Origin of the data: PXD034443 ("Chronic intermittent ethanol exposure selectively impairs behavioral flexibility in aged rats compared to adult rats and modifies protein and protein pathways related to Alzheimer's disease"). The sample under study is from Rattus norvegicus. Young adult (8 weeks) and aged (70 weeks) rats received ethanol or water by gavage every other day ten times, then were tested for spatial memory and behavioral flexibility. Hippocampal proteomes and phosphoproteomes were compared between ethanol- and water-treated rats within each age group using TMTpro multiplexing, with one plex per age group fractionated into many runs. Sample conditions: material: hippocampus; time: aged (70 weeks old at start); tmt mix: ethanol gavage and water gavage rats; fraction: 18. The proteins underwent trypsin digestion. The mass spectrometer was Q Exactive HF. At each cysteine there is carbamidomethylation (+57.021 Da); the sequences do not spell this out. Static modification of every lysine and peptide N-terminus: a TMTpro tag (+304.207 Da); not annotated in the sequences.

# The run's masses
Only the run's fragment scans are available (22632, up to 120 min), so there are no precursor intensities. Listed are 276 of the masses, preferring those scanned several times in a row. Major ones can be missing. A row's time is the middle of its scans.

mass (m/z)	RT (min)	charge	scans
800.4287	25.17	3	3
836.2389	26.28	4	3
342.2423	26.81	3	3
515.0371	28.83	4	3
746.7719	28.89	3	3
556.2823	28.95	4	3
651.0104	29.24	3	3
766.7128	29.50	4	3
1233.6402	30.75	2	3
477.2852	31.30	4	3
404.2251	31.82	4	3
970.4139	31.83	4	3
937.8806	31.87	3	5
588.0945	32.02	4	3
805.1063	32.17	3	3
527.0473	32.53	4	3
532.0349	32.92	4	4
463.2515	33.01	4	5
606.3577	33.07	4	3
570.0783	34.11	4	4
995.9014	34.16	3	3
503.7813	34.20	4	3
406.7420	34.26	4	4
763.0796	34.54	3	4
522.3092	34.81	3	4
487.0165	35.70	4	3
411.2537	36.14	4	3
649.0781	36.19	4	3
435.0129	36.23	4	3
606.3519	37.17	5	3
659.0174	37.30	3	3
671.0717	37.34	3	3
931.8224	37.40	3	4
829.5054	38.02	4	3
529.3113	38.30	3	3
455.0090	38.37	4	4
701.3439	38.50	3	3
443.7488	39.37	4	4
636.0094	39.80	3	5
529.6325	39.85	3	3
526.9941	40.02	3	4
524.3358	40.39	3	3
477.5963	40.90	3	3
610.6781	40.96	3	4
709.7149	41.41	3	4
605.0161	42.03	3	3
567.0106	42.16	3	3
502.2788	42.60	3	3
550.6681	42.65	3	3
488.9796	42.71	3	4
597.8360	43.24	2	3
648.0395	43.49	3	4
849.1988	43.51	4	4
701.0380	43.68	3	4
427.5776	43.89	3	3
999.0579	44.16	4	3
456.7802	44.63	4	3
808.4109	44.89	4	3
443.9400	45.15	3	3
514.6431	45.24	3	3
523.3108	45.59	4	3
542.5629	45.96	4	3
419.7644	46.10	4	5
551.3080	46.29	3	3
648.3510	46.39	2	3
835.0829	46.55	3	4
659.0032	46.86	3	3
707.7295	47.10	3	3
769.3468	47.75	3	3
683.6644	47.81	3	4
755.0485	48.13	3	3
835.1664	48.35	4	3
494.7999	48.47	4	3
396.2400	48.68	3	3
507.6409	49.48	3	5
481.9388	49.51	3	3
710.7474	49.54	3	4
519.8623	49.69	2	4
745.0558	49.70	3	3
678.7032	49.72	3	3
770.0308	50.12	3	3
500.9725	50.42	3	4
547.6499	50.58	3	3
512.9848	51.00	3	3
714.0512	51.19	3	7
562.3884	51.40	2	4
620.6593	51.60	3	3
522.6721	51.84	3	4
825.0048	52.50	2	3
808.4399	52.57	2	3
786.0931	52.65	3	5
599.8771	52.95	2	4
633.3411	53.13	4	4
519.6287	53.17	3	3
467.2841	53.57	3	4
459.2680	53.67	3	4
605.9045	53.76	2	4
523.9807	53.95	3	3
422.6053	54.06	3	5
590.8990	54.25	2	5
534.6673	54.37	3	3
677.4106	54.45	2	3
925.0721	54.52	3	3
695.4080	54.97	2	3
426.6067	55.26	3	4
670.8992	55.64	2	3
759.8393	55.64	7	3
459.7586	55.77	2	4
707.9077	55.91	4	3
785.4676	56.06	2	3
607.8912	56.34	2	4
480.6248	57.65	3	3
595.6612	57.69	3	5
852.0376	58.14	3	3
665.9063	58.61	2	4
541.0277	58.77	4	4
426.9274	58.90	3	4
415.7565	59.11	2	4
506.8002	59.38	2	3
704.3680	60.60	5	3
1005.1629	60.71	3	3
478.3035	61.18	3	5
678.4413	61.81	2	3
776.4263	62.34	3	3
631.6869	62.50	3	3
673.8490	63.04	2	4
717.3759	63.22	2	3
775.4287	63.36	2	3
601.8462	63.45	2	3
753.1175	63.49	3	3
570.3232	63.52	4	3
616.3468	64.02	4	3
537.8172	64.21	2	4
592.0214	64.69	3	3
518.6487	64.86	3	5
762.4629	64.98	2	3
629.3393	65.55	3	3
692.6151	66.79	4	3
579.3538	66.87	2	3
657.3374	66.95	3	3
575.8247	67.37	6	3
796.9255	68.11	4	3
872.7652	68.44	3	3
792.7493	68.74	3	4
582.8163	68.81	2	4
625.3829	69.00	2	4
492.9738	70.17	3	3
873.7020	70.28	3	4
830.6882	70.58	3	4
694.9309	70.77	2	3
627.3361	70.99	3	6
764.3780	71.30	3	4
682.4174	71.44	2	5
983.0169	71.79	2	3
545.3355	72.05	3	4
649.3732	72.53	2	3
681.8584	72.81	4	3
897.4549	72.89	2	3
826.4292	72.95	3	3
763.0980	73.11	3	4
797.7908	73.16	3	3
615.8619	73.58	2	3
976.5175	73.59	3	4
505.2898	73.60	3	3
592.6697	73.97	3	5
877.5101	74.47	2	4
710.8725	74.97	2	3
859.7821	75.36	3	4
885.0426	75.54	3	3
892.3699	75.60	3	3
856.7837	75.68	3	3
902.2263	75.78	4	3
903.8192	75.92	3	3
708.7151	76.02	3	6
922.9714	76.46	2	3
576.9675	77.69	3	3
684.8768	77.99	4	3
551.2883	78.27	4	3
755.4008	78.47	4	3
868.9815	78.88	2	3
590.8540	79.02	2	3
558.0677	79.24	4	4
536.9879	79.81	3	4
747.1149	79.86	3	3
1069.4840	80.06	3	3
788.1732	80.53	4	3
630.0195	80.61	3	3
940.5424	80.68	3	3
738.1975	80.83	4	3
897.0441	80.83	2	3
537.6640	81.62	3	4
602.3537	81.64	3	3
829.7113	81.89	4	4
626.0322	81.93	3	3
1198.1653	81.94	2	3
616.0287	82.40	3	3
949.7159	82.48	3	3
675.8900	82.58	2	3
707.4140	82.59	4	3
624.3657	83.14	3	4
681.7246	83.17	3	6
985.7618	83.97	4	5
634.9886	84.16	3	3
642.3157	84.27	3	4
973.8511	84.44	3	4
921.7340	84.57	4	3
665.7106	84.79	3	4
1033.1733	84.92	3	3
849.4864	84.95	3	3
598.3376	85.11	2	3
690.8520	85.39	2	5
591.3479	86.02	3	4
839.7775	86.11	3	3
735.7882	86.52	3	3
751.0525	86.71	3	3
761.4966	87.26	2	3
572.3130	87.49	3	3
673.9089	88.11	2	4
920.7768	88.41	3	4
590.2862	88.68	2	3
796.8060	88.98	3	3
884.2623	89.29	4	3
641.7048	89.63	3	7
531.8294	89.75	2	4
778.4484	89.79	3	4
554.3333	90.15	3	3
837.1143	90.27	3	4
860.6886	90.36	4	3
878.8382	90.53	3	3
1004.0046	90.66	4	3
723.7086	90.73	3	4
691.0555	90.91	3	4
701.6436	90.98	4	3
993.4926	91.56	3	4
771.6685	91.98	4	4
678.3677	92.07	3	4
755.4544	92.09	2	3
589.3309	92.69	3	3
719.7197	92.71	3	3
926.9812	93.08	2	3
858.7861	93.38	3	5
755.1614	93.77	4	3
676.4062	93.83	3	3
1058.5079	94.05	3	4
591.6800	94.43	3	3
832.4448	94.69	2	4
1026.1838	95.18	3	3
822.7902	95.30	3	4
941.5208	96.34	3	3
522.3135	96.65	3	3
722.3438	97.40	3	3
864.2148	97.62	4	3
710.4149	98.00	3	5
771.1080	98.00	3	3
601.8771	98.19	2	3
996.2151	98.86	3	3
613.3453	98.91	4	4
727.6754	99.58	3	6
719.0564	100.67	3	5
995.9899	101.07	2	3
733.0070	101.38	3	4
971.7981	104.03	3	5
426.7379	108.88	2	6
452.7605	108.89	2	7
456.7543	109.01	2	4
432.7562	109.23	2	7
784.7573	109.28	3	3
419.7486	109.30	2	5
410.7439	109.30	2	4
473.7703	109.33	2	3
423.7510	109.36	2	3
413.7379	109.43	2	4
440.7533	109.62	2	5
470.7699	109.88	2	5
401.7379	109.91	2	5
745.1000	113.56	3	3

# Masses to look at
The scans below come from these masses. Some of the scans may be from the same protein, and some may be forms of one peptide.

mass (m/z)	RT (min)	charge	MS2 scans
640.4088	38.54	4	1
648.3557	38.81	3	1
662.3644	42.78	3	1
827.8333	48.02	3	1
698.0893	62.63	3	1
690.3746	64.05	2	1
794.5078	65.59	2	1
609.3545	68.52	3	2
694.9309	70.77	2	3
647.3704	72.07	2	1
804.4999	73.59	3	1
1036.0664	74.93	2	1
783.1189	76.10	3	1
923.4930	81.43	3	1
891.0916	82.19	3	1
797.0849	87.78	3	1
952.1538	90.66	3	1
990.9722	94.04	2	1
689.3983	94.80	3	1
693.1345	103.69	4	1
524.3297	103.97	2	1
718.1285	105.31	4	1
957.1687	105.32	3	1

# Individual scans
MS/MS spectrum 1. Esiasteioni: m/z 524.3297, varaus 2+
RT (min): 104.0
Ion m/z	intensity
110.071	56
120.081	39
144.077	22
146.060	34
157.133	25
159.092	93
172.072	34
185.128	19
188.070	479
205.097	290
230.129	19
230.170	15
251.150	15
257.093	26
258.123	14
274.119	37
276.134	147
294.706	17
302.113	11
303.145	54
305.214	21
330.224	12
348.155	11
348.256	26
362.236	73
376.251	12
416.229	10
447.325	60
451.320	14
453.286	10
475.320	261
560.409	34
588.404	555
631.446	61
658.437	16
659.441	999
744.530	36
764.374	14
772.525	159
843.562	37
Potential peptides:
#1 GILAIAW [confident, 99%]
Source protein: Protein transport protein Sec31A (Sec31a, Q9Z2Q1)
Peak identities:
157.133  LA-CO internal
159.092  imm(W)
185.128  LA internal
205.097  y1
258.123  y2-H2O
276.134  y2
305.214  tag ion
362.236  b1
447.325  a2
475.320  b2
560.409  a3
588.404  b3
631.446  a4
659.441  b4
744.530  a5
772.525  b5
843.562  b6

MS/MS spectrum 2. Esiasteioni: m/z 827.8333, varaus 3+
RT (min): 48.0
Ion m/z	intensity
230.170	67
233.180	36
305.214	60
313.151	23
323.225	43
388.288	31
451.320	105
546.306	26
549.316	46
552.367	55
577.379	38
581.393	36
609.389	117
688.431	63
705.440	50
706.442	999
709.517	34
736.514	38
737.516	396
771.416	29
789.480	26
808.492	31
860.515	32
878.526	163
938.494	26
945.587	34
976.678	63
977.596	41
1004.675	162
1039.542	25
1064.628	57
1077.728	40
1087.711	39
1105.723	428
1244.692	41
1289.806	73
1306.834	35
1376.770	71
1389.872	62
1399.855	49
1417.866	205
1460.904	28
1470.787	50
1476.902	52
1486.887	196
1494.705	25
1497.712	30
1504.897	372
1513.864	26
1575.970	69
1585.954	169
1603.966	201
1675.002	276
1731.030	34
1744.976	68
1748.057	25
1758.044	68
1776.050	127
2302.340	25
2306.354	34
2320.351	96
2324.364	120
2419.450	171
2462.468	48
Potential peptides:
#1 KPGLTPSQSVATPGTK [confident, 99%]
Source protein: CTTNBP2 N-terminal like (Cttnbp2nl, A0ABK0LXY2)
Peak identities:
305.214  tag ion
313.151  PSQ internal
451.320  y1
552.367  y2
609.389  y3
688.431  y4-H2O
706.442  y4
709.517  a1
737.516  b1
789.480  y5-H2O
860.515  y6-H2O
878.526  y6
976.678  a4
977.596  y7
1004.675  b4
1064.628  y8
1077.728  a5
1087.711  b5-H2O
1105.723  b5
1289.806  b7
1376.770  y11
1389.872  a8
1399.855  b8-H2O
1417.866  b8
1476.902  a9
1486.887  b9-H2O
1504.897  b9
1575.970  a10
1585.954  b10-H2O
1603.966  b10
1675.002  b11
1744.976  y15
1748.057  a12
1758.044  b12-H2O
1776.050  b12

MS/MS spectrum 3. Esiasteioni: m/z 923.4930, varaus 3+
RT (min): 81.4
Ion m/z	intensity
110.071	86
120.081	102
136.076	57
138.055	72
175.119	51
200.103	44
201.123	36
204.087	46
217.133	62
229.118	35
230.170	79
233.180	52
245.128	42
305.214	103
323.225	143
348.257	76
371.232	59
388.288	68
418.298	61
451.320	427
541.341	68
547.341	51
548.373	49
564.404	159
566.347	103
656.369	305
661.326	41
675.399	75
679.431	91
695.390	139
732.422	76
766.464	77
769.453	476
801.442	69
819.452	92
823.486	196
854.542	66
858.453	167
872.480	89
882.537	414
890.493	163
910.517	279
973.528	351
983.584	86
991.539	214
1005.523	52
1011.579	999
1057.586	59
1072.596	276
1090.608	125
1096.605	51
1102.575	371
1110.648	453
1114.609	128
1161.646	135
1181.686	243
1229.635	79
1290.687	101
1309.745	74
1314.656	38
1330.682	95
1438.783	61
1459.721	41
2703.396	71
Potential peptides:
#1 HVDLLEVAQETDGFSGSDLK [confident, 99%]
Source protein: Outer mitochondrial transmembrane helix translocase (Atad1, Q505J9)
Peak identities:
110.071  imm(H)
120.081  imm(F)
200.103  AQ internal
201.123  DL-CO internal
229.118  DL internal
305.214  tag ion
451.320  y1
541.341  b2
564.404  y2
656.369  b3
679.431  y3
766.464  y4
769.453  b4
823.486  y5
854.542  a5
882.537  b5
910.517  y6
983.584  a6
1011.579  b6
1057.586  y7
1096.605  y8-H2O
1110.648  b7
1114.609  y8
1181.686  b8
1229.635  y9
1309.745  b9
1330.682  y10
1438.783  b10
1459.721  y11
Likely interfering peptide: LEGAGSATVAEVEM(+15.99)PFYEDK, 3+, precursor 923.14. Ions: b2 547.341, y2 566.347, b4 675.399, y3 695.390, b5 732.422, b6 819.452, y4 858.453, b7 890.493, b8 991.539, y5 1005.523, b9 1090.608, y6 1102.575, b10 1161.646, b11 1290.687

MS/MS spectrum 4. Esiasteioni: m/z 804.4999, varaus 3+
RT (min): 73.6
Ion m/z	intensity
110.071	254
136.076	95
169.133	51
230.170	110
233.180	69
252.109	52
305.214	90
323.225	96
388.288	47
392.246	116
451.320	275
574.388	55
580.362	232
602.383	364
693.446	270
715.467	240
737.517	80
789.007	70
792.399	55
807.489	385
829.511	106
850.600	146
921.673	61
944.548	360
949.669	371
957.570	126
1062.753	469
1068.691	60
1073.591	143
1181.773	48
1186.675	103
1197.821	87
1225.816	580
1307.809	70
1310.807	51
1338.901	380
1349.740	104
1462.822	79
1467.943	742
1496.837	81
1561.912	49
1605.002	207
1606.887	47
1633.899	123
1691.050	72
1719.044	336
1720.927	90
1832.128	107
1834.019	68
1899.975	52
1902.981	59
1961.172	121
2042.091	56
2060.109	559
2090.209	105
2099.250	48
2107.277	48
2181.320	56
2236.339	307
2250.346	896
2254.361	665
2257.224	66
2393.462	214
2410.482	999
Potential peptides:
#1 KLVIYLEHNLEK [confident, 99%]
Source protein: Prosaposin (Psap, P10960)
Peak identities:
110.071  imm(H)
136.076  imm(Y)
252.109  HN internal
305.214  tag ion
451.320  y1
580.362  y2
693.446  y3
737.517  b1
807.489  y4
850.600  b2
921.673  a3
944.548  y5
949.669  b3
1062.753  b4
1073.591  y6
1186.675  y7
1197.821  a5
1225.816  b5
1338.901  b6
1349.740  y8
1462.822  y9
1467.943  b7
1605.002  b8
1691.050  a9
1719.044  b9
1832.128  b10
1961.172  b11

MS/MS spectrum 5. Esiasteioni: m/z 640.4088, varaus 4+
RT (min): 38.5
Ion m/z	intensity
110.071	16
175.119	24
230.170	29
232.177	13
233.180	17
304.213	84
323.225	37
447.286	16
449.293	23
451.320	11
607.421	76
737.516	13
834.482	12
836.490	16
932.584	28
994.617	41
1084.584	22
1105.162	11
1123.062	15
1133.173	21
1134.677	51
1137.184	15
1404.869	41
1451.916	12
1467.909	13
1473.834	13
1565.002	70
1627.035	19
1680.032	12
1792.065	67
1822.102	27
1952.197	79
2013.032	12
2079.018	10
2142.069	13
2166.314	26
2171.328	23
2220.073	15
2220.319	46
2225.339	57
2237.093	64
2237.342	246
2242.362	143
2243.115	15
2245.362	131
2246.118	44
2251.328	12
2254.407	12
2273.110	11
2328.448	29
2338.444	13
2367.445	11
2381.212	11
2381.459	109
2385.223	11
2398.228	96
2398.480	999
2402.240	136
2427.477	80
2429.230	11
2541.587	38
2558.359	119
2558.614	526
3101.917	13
Potential peptides:
#1 KAADLSKPIDKR [fairly confident, 90%]
Source protein: WD repeat domain 20 (Wdr20, A0A8I6A891)
Peak identities:
175.119  y1
304.213  y2++
607.421  y2
737.516  b1
932.584  y5
994.617  b4
1451.916  y7
1565.002  y8
1627.035  b7
1680.032  y9
1822.102  y11
1952.197  b10
2558.614  p

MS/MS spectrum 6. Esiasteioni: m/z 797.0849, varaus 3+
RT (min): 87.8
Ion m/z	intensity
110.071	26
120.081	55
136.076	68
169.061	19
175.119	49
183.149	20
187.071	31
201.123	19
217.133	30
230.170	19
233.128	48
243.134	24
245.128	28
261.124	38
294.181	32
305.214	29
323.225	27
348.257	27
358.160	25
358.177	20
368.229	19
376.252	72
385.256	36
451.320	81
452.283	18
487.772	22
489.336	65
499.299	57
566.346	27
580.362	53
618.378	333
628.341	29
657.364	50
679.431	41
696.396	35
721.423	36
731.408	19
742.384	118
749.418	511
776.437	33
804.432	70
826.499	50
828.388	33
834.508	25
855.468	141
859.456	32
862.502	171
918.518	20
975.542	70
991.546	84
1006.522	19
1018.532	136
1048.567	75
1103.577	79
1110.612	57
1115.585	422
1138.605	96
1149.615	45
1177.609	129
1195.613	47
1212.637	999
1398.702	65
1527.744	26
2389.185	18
Potential peptides:
#1 AIEMIEGEPPYLNENPLR [confident, 99%]
Source protein: Serine/threonine-protein kinase PAK 1 (Pak1, P35465)
Peak identities:
136.076  imm(Y)
169.061  EG-H2O internal
175.119  y1
187.071  EG internal
233.128  PY-CO internal
243.134  IE internal
261.124  PY internal
305.214  tag ion
348.257  a1
358.177  PPY internal
368.229  y3-NH3
376.252  b1
385.256  y3
489.336  b2
499.299  y4
618.378  b3
628.341  y5
721.423  a4
731.408  b4-H2O
742.384  y6
749.418  b4
834.508  a5
855.468  y7
862.502  b5
991.546  b6
1018.532  y8
1048.567  b7
1115.585  y9
1149.615  a8
1177.609  b8
1195.613  y10-NH3
1212.637  y10
1398.702  y12
1527.744  y13

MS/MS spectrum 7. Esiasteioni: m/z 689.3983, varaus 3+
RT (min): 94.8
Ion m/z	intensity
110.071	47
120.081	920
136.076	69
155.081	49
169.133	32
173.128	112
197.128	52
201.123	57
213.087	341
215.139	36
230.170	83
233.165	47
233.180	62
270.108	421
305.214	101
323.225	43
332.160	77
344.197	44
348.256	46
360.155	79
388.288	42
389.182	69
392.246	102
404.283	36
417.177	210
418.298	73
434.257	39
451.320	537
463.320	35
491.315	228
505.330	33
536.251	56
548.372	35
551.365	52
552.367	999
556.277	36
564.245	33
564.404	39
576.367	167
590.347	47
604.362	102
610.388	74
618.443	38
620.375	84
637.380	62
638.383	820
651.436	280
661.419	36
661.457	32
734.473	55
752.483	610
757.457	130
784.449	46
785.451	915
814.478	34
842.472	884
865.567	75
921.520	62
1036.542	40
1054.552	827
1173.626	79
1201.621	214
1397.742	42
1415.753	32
Potential peptides:
#1 SVFFGPDFITVTK [confident, 99%]
Source protein: NFU1 iron-sulfur cluster scaffold homolog, mitochondrial (Nfu1, D3ZA85)
Peak identities:
120.081  imm(F)
155.081  GP internal
173.128  TV-CO internal
197.128  IT-H2O internal
201.123  TV internal
213.087  PD internal
215.139  IT internal
270.108  GPD internal
305.214  tag ion
360.155  PDF internal
392.246  b1
417.177  FGPD internal
451.320  y1
463.320  a2
491.315  b2
552.367  y2
610.388  a3
620.375  b3-H2O
638.383  b3
651.436  y3
734.473  y4-H2O
752.483  y4
757.457  a4
785.451  b4
814.478  a5
842.472  b5
865.567  y5
921.520  b6-H2O
1036.542  b7-H2O
1054.552  b7
1173.626  a8
1201.621  b8
1397.742  b10-H2O
1415.753  b10

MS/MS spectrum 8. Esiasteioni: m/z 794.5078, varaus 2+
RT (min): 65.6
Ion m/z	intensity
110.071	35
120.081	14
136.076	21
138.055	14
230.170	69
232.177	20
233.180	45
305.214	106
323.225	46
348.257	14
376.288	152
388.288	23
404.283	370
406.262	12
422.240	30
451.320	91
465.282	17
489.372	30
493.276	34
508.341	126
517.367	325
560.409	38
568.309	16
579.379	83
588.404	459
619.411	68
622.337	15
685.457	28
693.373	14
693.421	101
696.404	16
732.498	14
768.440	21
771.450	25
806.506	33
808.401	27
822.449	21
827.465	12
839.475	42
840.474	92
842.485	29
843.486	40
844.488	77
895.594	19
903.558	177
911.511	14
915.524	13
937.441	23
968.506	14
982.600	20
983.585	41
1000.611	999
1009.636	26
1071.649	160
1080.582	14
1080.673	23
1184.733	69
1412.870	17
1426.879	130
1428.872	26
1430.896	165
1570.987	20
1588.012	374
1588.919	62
Potential peptides:
#1 VIAPPLNAGK [confident, 99%]
Source protein: VPS8 subunit of CORVET complex (Vps8, A0A8I5XWN5)
Peak identities:
305.214  tag ion
376.288  a1
404.283  b1
422.240  PPLN internal
451.320  y1
489.372  a2
493.276  PPLNA internal
508.341  y2
517.367  b2
560.409  a3
579.379  y3
588.404  b3
685.457  b4
693.421  y4
806.506  y5
895.594  b6
903.558  y6
983.585  y7-NH3
1000.611  y7
1009.636  b7
1071.649  y8
1080.673  b8
1184.733  y9
1588.012  p

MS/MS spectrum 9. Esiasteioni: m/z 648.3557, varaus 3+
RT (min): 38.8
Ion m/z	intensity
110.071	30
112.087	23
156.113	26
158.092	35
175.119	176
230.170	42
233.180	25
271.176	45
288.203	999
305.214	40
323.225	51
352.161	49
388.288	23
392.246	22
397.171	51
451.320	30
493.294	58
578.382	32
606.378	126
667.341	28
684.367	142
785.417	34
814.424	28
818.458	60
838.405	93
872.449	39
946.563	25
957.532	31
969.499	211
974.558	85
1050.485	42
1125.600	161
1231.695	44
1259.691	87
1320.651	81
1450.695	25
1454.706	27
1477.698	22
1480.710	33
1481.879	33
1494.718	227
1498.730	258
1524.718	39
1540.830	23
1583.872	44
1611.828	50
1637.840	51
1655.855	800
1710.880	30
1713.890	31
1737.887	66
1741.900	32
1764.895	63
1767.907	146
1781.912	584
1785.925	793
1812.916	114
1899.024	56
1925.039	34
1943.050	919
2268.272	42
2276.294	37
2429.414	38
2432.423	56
Potential peptides:
#1 STLPDRPSTPPSDLR [confident, 99%]
Source protein: Immunoglobulin superfamily, DCC subclass, member 4 (Igdcc4, A0ABK0LS12)
Peak identities:
112.087  imm(R-NH3)
158.092  y1-NH3
175.119  y1
271.176  y2-NH3
288.203  y2
305.214  tag ion
392.246  b1
397.171  PPSD internal
493.294  b2
578.382  a3
606.378  b3
667.341  y6-NH3
684.367  y6
785.417  y7
818.458  b5
872.449  y8
946.563  a6
957.532  b6-NH3
969.499  y9
974.558  b6
1125.600  y10
1231.695  a9
1259.691  b9
1320.651  y12-NH3
1540.830  b12
1637.840  b13-H2O
1655.855  b13
1943.050  p

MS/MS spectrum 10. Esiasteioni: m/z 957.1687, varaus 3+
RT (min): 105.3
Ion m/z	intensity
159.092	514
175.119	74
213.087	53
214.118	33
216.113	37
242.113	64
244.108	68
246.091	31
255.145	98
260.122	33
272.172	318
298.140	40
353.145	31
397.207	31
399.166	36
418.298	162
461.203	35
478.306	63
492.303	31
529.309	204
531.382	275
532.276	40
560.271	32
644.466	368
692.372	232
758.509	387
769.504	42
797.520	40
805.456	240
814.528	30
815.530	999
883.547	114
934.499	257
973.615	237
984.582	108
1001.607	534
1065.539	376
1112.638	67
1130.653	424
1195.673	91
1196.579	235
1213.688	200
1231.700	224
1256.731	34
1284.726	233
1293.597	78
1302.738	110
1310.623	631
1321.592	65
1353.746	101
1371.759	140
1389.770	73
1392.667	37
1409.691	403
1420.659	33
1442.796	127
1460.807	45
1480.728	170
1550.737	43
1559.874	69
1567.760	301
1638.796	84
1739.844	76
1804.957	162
Potential peptides:
#1 LLLNGWETASAVNMMELYSGLPR [confident, 99%]
Source protein: Leucine carboxyl methyltransferase 1 (Lcmt1, Q6P4Z6)
Peak identities:
159.092  imm(W)
175.119  y1
214.118  VN internal
216.113  GW-CO internal
242.113  TAS-H2O internal
244.108  GW internal
246.091  NM internal
255.145  y2-NH3
260.122  TAS internal
272.172  y2
418.298  b1
529.309  y5
531.382  b2
644.466  b3
692.372  y6
758.509  b4
797.520  b5-H2O
805.456  y7
815.530  b5
934.499  y8
973.615  a6
984.582  b6-NH3
1001.607  b6
1065.539  y9
1112.638  b7-H2O
1130.653  b7
1196.579  y10
1213.688  b8-H2O
1231.700  b8
1284.726  b9-H2O
1293.597  y11-NH3
1302.738  b9
1310.623  y11
1371.759  b10-H2O
1389.770  b10
1392.667  y12-NH3
1409.691  y12
1442.796  b11-H2O
1460.807  b11
1480.728  y13
1550.737  y14-NH3
1559.874  b12
1567.760  y14
1638.796  y15
1739.844  y16
1804.957  b14

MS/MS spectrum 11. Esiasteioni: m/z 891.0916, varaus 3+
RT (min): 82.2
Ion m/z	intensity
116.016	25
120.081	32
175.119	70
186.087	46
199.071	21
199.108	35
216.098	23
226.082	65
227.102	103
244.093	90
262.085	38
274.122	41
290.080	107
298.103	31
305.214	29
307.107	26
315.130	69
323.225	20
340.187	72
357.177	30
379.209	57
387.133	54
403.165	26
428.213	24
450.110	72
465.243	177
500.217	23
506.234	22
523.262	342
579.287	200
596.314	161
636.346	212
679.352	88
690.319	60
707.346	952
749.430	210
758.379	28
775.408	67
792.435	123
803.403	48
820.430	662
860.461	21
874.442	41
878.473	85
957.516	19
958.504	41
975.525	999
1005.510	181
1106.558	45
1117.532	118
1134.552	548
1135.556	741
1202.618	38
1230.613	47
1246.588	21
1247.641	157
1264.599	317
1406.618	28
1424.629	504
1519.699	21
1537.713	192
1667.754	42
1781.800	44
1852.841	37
Potential peptides:
#1 CNQIANELCECPELLGSGFR [confident, 99%]
Source protein: Glutamate--cysteine ligase catalytic subunit (Gclc, P19468)
Peak identities:
120.081  imm(F)
175.119  y1
186.087  AN internal
199.108  PE-CO internal
216.098  NE-CO internal
226.082  NE-H2O internal
227.102  PE internal
244.093  NE internal
262.085  CE-CO internal
274.122  LC internal
290.080  CE internal
305.214  tag ion
315.130  ANE internal
340.187  PEL internal
357.177  NEL internal
379.209  y3
387.133  ECP internal
403.165  ELC internal
428.213  IANE internal
450.110  CEC internal
465.243  b1
500.217  CPEL internal
506.234  y5-NH3
523.262  y5
579.287  b2
636.346  y6
679.352  a3
690.319  b3-NH3
707.346  b3
749.430  y7
792.435  a4
803.403  b4-NH3
820.430  b4
860.461  y8-H2O
874.442  b5-NH3
878.473  y8
957.516  y9-H2O
958.504  y9-NH3
975.525  y9
1005.510  b6
1106.558  a7
1117.532  b7-NH3
1134.552  b7
1135.556  y10
1230.613  b8-NH3
1246.588  y11-H2O
1247.641  b8
1264.599  y11
1406.618  y12-H2O
1424.629  y12
1537.713  y13

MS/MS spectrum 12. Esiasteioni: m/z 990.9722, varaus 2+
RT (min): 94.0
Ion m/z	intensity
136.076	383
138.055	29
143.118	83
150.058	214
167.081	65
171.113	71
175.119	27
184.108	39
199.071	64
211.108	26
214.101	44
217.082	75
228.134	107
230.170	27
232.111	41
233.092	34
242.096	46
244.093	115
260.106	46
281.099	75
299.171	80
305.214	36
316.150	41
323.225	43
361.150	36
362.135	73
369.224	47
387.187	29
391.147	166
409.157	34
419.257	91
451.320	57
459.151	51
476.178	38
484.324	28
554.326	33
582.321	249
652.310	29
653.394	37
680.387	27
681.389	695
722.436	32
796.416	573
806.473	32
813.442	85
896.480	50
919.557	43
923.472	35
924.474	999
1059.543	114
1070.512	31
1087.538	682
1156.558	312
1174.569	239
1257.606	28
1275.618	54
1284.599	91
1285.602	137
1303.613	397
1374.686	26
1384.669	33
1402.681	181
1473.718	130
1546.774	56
Potential peptides:
#1 NYVDQYSEVAVQMM [confident, 99%]
Source protein: Prosaposin (Psap, P10960)
Peak identities:
136.076  imm(Y)
143.118  VA-CO internal
150.058  y1
171.113  VA internal
199.071  SE-H2O internal
217.082  SE internal
228.134  VQ internal
232.111  QM-CO internal
244.093  DQ internal
260.106  QM internal
281.099  y2
299.171  AVQ internal
305.214  tag ion
316.150  SEV internal
387.187  SEVA internal
391.147  y3-H2O
409.157  y3
419.257  b1
554.326  a2
582.321  b2
653.394  a3
681.389  b3
796.416  b4
896.480  a5
924.474  b5
1059.543  a6
1070.512  b6-NH3
1087.538  b6
1156.558  b7-H2O
1174.569  b7
1275.618  a8
1285.602  b8-H2O
1303.613  b8
1374.686  a9
1384.669  b9-H2O
1402.681  b9
1473.718  b10

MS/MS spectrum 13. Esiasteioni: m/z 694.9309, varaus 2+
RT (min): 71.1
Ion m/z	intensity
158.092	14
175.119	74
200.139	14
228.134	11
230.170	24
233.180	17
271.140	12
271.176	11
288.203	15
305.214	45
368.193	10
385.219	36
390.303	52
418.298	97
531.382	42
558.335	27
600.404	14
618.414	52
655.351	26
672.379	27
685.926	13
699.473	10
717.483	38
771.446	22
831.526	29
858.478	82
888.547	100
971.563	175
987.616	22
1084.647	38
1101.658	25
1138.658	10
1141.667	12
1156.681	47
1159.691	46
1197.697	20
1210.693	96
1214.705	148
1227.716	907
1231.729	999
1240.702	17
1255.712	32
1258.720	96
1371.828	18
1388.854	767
Potential peptides:
#1 ILSVNGVNLR [confident, 99%]
Source protein: Disks large homolog 3 (Dlg3, Q62936)
Peak identities:
158.092  y1-NH3
175.119  y1
271.140  VNG internal
271.176  y2-NH3
288.203  y2
305.214  tag ion
385.219  y3-NH3
390.303  a1
418.298  b1
531.382  b2
558.335  y5
600.404  b3-H2O
618.414  b3
655.351  y6-NH3
672.379  y6
685.926  p-H2O++
699.473  b4-H2O
717.483  b4
771.446  y7
831.526  b5
858.478  y8
888.547  b6
971.563  y9
987.616  b7
1101.658  b8
1388.854  p

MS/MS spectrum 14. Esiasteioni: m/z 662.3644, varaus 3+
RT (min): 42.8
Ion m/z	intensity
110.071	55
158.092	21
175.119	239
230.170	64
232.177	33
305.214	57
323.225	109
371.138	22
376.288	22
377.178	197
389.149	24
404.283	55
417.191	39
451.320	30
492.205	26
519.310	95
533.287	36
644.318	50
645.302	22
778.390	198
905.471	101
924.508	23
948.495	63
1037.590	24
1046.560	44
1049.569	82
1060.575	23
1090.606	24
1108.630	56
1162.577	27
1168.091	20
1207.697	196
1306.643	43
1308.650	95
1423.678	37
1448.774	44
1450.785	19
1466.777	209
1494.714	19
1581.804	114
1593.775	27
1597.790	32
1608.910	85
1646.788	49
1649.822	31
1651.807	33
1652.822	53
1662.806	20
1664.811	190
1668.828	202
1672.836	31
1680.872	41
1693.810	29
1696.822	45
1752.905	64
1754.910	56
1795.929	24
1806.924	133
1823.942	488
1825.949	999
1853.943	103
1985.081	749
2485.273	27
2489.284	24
Potential peptides:
#1 VDGSDVALKDSDR [confident, 99%]
Source protein: Protein transport protein Sec31A (Sec31a, Q9Z2Q1)
Peak identities:
158.092  y1-NH3
175.119  y1
305.214  tag ion
376.288  a1
377.178  y3
404.283  b1
492.205  y4
519.310  b2
778.390  b5
924.508  y5
948.495  b7
1037.590  y6
1108.630  y7
1207.697  y8
1448.774  y11-H2O
1466.777  y11
1581.804  y12
1608.910  b10
1985.081  p

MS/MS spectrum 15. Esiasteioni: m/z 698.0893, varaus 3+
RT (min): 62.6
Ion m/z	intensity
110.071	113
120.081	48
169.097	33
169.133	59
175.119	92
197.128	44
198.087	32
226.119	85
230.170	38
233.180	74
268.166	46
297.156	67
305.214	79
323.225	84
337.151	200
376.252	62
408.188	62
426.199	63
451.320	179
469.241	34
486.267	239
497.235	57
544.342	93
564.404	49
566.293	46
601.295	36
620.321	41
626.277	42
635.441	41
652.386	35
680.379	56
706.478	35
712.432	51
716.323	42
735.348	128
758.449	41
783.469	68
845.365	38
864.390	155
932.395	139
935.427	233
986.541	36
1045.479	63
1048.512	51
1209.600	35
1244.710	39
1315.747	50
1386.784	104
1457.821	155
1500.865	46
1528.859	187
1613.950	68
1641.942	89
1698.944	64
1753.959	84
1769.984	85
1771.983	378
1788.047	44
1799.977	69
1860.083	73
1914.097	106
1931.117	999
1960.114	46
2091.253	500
Potential peptides:
#1 SINRPMLQAAAALK [fairly confident, 90%]
Source protein: Bifunctional epoxide hydrolase 2 (Ephx2, P80299)
Peak identities:
305.214  tag ion
451.320  y1
564.404  y2
635.441  y3
706.478  y4
758.449  b4-NH3
986.541  b6-NH3
1244.710  b8
1315.747  b9
1386.784  b10
1457.821  b11
1500.865  a12
1528.859  b12
1613.950  a13
1641.942  b13

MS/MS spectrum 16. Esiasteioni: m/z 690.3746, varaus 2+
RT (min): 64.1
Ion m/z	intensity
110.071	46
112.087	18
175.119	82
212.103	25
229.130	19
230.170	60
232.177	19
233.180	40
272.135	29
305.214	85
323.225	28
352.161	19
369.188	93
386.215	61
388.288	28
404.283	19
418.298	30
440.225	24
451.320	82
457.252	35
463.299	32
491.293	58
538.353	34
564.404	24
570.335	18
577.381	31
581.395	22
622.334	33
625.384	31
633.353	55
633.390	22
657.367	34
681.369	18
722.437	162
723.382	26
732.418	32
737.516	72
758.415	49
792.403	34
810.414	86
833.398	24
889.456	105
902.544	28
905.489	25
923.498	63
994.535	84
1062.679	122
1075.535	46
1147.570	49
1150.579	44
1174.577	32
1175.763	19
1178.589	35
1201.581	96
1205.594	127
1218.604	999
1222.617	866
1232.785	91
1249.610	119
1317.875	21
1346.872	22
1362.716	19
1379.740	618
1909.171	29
Potential peptides:
#1 WMTSLAPNR [confident, 99%]
Source protein: Ephexin-1 (Ngef, Q5BKC9)
Peak identities:
112.087  imm(R-NH3)
175.119  y1
229.130  y4++
272.135  y2-NH3
305.214  tag ion
369.188  y3-NH3
386.215  y3
440.225  y4-NH3
457.252  y4
463.299  a1
491.293  b1
570.335  y5
622.334  b2
657.367  y6
681.369  p-H2O++
723.382  b3
758.415  y7
792.403  b4-H2O
810.414  b4
889.456  y8
905.489  b5-H2O
923.498  b5
994.535  b6
1379.740  p

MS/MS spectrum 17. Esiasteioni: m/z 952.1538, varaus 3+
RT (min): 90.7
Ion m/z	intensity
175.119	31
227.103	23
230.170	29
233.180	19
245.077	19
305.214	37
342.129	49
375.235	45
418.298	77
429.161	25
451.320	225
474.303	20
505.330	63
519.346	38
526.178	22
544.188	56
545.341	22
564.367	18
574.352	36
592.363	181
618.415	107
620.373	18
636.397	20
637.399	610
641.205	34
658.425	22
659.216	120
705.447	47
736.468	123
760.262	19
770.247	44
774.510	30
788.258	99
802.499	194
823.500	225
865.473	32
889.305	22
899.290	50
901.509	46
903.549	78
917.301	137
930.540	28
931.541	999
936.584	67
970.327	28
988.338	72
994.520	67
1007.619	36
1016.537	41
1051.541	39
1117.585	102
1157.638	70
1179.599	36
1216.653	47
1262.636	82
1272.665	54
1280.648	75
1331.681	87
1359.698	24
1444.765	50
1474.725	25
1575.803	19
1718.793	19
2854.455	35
Potential peptides:
#1 LSSPLEPEDSDDEEALSVWK [confident, 99%]
Source protein: Immunoglobulin superfamily, DCC subclass, member 4 (Igdcc4, A0ABK0LS12)
Peak identities:
227.103  EP internal
245.077  ED internal
305.214  tag ion
342.129  PED internal
418.298  b1
429.161  PEDS internal
451.320  y1
505.330  b2
544.188  PEDSD internal
564.367  a3
574.352  b3-H2O
592.363  b3
620.373  y2-NH3
637.399  y2
659.216  PEDSDD internal
736.468  y3
774.510  a5
802.499  b5
823.500  y4
903.549  a6
931.541  b6
936.584  y5
1007.619  y6
1157.638  b8
1272.665  b9
1359.698  b10
1474.725  b11
1718.793  b13
2854.455  p

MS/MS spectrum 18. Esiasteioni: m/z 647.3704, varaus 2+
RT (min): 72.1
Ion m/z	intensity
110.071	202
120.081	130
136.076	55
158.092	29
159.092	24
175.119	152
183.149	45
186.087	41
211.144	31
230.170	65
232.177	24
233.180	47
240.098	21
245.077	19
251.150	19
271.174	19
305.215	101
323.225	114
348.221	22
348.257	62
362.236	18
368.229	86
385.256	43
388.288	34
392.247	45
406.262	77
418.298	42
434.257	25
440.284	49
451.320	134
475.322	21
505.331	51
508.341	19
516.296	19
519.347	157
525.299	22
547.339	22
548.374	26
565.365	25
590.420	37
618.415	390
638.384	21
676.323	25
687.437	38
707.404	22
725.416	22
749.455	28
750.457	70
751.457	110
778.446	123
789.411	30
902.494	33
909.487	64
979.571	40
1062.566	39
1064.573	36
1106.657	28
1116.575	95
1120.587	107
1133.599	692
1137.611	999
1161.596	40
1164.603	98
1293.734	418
Potential peptides:
#1 SLLCMPIR [confident, 99%]
Source protein: Dual 3',5'-cyclic-AMP and -GMP phosphodiesterase 11A (Pde11a, Q8VID6)
Peak identities:
158.092  y1-NH3
175.119  y1
271.174  y2-NH3
305.215  tag ion
368.229  y3-NH3
385.256  y3
392.247  b1
505.331  b2
516.296  y4
590.420  a3
618.415  b3
676.323  y5
778.446  b4
789.411  y6
902.494  y7
909.487  b5
1293.734  p

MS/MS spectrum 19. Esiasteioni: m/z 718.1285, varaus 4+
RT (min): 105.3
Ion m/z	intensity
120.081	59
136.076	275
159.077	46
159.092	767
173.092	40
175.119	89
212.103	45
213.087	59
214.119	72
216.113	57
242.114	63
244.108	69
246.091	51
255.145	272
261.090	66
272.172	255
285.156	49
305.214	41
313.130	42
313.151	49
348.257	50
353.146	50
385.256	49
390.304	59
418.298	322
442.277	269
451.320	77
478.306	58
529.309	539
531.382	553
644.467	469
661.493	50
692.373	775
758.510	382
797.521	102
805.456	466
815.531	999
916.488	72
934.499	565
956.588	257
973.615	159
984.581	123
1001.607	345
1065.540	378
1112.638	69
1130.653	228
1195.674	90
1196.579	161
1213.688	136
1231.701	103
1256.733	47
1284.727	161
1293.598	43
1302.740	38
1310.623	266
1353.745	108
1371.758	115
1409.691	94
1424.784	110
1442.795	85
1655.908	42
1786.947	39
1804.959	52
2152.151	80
Same neutral mass as scan 10, in a different charge state and at about the same time. The peaks in common include that scan's y5, y6, y7, y8, y9, y10, y11 and y12.
Potential peptides:
#1 LLLNGWETASAVNMMELYSGLPR [confident, 99%]
Source protein: Leucine carboxyl methyltransferase 1 (Lcmt1, Q6P4Z6)
Peak identities:
136.076  imm(Y)
159.077  AS internal
159.092  imm(W)
173.092  TA internal
175.119  y1
214.119  VN internal
216.113  GW-CO internal
244.108  GW internal
246.091  NM internal
255.145  y2-NH3
261.090  ME internal
272.172  y2
285.156  LNG internal
305.214  tag ion
385.256  y3
390.304  a1
418.298  b1
442.277  y4
529.309  y5
531.382  b2
644.467  b3
692.373  y6
758.510  b4
797.521  b5-H2O
805.456  y7
815.531  b5
916.488  y8-H2O
934.499  y8
973.615  a6
984.581  b6-NH3
1001.607  b6
1065.540  y9
1112.638  b7-H2O
1130.653  b7
1196.579  y10
1213.688  b8-H2O
1231.701  b8
1284.727  b9-H2O
1293.598  y11-NH3
1302.740  b9
1310.623  y11
1371.758  b10-H2O
1409.691  y12
1442.795  b11-H2O
1655.908  b13-H2O
1786.947  b14-H2O
1804.959  b14

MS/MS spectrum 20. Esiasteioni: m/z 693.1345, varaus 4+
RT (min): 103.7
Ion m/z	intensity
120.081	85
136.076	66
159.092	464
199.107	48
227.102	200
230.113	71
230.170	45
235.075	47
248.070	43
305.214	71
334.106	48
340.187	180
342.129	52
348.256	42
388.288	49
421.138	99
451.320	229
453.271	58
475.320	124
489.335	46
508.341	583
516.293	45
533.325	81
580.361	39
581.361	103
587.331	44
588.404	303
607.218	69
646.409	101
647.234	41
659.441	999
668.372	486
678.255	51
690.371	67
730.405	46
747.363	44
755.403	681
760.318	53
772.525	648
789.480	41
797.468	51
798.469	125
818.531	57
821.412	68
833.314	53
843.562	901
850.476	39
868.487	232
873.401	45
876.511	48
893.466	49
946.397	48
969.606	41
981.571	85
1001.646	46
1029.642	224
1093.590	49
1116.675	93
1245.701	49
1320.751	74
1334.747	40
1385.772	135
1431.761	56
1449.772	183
Compared with scan 1, the neutral mass is about 1721.86 Da heavier. Shared peaks include scan 1's b2, b3, b4, b5 and b6.
Potential peptides:
#1 GILAIAWSM(+15.99)ADPELLLSCGK [confident, 99%]
Source protein: Protein transport protein Sec31A (Sec31a, Q9Z2Q1)
Peak identities:
159.092  imm(W)
199.107  PE-CO internal
227.102  PE internal
235.075  SM(+15.99) internal
248.070  SC internal
305.214  tag ion
334.106  M(+15.99)AD internal
340.187  PEL internal
342.129  DPE internal
421.138  SM(+15.99)AD internal
451.320  y1
453.271  PELL internal
475.320  b2
508.341  y2
588.404  b3
659.441  b4
668.372  y3
755.403  y4
772.525  b5
843.562  b6
850.476  y5-H2O
868.487  y5
981.571  y6
1001.646  a7
1029.642  b7
1116.675  b8
1245.701  b9-H2O
1320.751  y9
1334.747  b10
1385.772  b11-CH4SO
1431.761  b11-H2O
1449.772  b11

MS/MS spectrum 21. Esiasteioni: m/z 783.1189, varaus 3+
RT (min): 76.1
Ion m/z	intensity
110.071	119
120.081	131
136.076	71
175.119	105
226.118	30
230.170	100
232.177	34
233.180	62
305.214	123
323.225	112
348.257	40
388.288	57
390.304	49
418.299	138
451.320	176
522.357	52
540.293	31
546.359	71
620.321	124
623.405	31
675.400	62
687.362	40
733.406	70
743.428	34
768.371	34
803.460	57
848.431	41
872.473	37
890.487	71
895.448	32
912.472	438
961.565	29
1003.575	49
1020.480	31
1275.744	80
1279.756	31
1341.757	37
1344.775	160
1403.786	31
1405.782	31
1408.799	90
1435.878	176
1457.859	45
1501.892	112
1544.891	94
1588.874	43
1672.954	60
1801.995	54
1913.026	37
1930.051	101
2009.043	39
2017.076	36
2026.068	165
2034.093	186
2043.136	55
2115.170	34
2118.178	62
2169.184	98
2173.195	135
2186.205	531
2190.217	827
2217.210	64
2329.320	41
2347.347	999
Potential peptides:
#1 LQEQSIKPQFFAFR [confident, 99%]
Source protein: TBC1 domain family, member 13 (Tbc1d13, A0ABK0LAM5)
Peak identities:
120.081  imm(F)
175.119  y1
305.214  tag ion
390.304  a1
418.299  b1
540.293  y4
546.359  b2
675.400  b3
687.362  y5
803.460  b4
872.473  b5-H2O
890.487  b5
895.448  y7-NH3
912.472  y7
1003.575  b6
1344.775  y8
1435.878  b7
1457.859  y9
1544.891  y10
1672.954  y11
1801.995  y12
1913.026  y13-NH3
1930.051  y13
2347.347  p

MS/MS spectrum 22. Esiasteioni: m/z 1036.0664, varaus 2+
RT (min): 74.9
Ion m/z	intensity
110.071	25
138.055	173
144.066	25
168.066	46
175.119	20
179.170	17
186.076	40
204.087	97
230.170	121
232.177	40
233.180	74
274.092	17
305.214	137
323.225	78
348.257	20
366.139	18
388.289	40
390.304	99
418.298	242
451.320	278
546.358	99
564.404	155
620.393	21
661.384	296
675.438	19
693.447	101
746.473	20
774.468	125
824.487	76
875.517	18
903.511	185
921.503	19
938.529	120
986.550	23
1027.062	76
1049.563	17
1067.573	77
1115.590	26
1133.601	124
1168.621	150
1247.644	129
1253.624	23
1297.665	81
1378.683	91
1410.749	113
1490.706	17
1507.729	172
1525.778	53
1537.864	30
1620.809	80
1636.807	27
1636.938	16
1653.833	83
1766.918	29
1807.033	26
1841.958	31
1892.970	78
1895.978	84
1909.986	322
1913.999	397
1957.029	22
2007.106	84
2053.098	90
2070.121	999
Potential peptides:
#1 IQDLETENMELK [confident, 99%]
Source protein: PTB domain-containing engulfment adapter protein 1 (Gulp1, Q5PQS4)
Peak identities:
305.214  tag ion
390.304  a1
418.298  b1
451.320  y1
546.358  b2
564.404  y2
661.384  b3
675.438  y3-H2O
693.447  y3
746.473  a4
774.468  b4
824.487  y4
875.517  a5
903.511  b5
921.503  y5-NH3
938.529  y5
986.550  b6-H2O
1027.062  p-H2O++
1049.563  y6-H2O
1067.573  y6
1115.590  b7-H2O
1133.601  b7
1168.621  y7
1247.644  b8
1297.665  y8
1378.683  b9
1410.749  y9
1490.706  b10-NH3
1507.729  b10
1525.778  y10
1620.809  b11
1636.807  y11-NH3
1653.833  y11

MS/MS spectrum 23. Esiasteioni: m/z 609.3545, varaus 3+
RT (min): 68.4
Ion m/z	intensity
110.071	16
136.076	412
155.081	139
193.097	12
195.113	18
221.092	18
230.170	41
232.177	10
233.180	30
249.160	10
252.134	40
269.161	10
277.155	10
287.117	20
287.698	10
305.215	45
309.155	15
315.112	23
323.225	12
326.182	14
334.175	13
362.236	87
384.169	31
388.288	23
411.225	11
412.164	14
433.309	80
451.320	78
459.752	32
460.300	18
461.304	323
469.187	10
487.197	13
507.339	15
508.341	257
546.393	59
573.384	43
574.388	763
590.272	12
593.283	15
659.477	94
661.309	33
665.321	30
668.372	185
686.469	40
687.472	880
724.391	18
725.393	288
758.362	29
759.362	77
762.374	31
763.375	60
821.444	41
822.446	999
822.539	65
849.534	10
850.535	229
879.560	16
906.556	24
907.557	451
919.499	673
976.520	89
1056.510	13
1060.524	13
Potential peptides:
#1 GVLLYGPPGCGK [confident, 99%]
Source protein: Outer mitochondrial transmembrane helix translocase (Atad1, Q505J9)
Peak identities:
136.076  imm(Y)
155.081  GP internal
193.097  YG-CO internal
195.113  PP internal
221.092  YG internal
249.160  LY-CO internal
252.134  GPP internal
277.155  LY internal
305.215  tag ion
309.155  GPPG internal
315.112  PGC internal
334.175  LYG internal
362.236  b1
412.164  PPGC internal
433.309  a2
451.320  y1
461.304  b2
469.187  PPGCG internal
508.341  y2
546.393  a3
574.388  b3
659.477  a4
668.372  y3
687.472  b4
725.393  y4
822.446  y5
822.539  a5
850.535  b5
879.560  a6
907.557  b6
919.499  y6
976.520  y7

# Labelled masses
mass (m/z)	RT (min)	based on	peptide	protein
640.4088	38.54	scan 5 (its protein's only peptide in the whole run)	KAADLSKPIDKR	Wdr20 (rests on one peptide)
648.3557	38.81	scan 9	STLPDRPSTPPSDLR	Igdcc4
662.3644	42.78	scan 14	VDGSDVALKDSDR	Sec31a
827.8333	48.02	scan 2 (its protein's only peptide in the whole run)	KPGLTPSQSVATPGTK	Cttnbp2nl (rests on one peptide)
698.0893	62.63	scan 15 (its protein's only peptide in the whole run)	SINRPMLQAAAALK	Ephx2 (rests on one peptide)
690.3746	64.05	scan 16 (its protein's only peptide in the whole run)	WMTSLAPNR	Ngef (rests on one peptide)
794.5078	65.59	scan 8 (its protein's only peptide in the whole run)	VIAPPLNAGK	Vps8 (rests on one peptide)
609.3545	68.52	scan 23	GVLLYGPPGCGK	Atad1
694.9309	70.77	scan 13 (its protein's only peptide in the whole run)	ILSVNGVNLR	Dlg3 (rests on one peptide)
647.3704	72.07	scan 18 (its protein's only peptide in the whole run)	SLLCMPIR	Pde11a (rests on one peptide)
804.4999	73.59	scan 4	KLVIYLEHNLEK	Psap
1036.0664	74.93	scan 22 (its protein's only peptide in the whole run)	IQDLETENMELK	Gulp1 (rests on one peptide)
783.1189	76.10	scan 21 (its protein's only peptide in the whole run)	LQEQSIKPQFFAFR	Tbc1d13 (rests on one peptide)
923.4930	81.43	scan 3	HVDLLEVAQETDGFSGSDLK	Atad1
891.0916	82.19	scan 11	CNQIANELCECPELLGSGFR	Gclc
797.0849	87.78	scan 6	AIEMIEGEPPYLNENPLR	Pak1
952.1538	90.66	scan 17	LSSPLEPEDSDDEEALSVWK	Igdcc4
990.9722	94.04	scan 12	NYVDQYSEVAVQMM	Psap
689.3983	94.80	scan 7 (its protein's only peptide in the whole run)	SVFFGPDFITVTK	Nfu1 (rests on one peptide)
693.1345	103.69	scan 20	GILAIAWSM(+15.99)ADPELLLSCGK	Sec31a
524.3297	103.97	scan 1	GILAIAW	Sec31a
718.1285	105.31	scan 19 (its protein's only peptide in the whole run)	LLLNGWETASAVNMMELYSGLPR	Lcmt1 (rests on one peptide)
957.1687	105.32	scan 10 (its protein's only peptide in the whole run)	LLLNGWETASAVNMMELYSGLPR	Lcmt1 (rests on one peptide)

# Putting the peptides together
- Scans 1, 14 and 20: 3 peptides of Protein transport protein Sec31A (Sec31a, Q9Z2Q1). These scans cover residues 262-281 and 510-522 of its 1249 residues.
- Scans 3 and 23: 2 peptides of Outer mitochondrial transmembrane helix translocase (Atad1, Q505J9). These scans cover residues 128-139 and 281-300 of its 361 residues.
- Scans 4 and 12: 2 peptides of Prosaposin (Psap, P10960). These scans cover residues 242-255 and 444-455 of its 554 residues.
- Scans 9 and 17: 2 peptides of Immunoglobulin superfamily, DCC subclass, member 4 (Igdcc4, A0ABK0LS12). These scans cover residues 186-205 and 933-947 of its 1345 residues.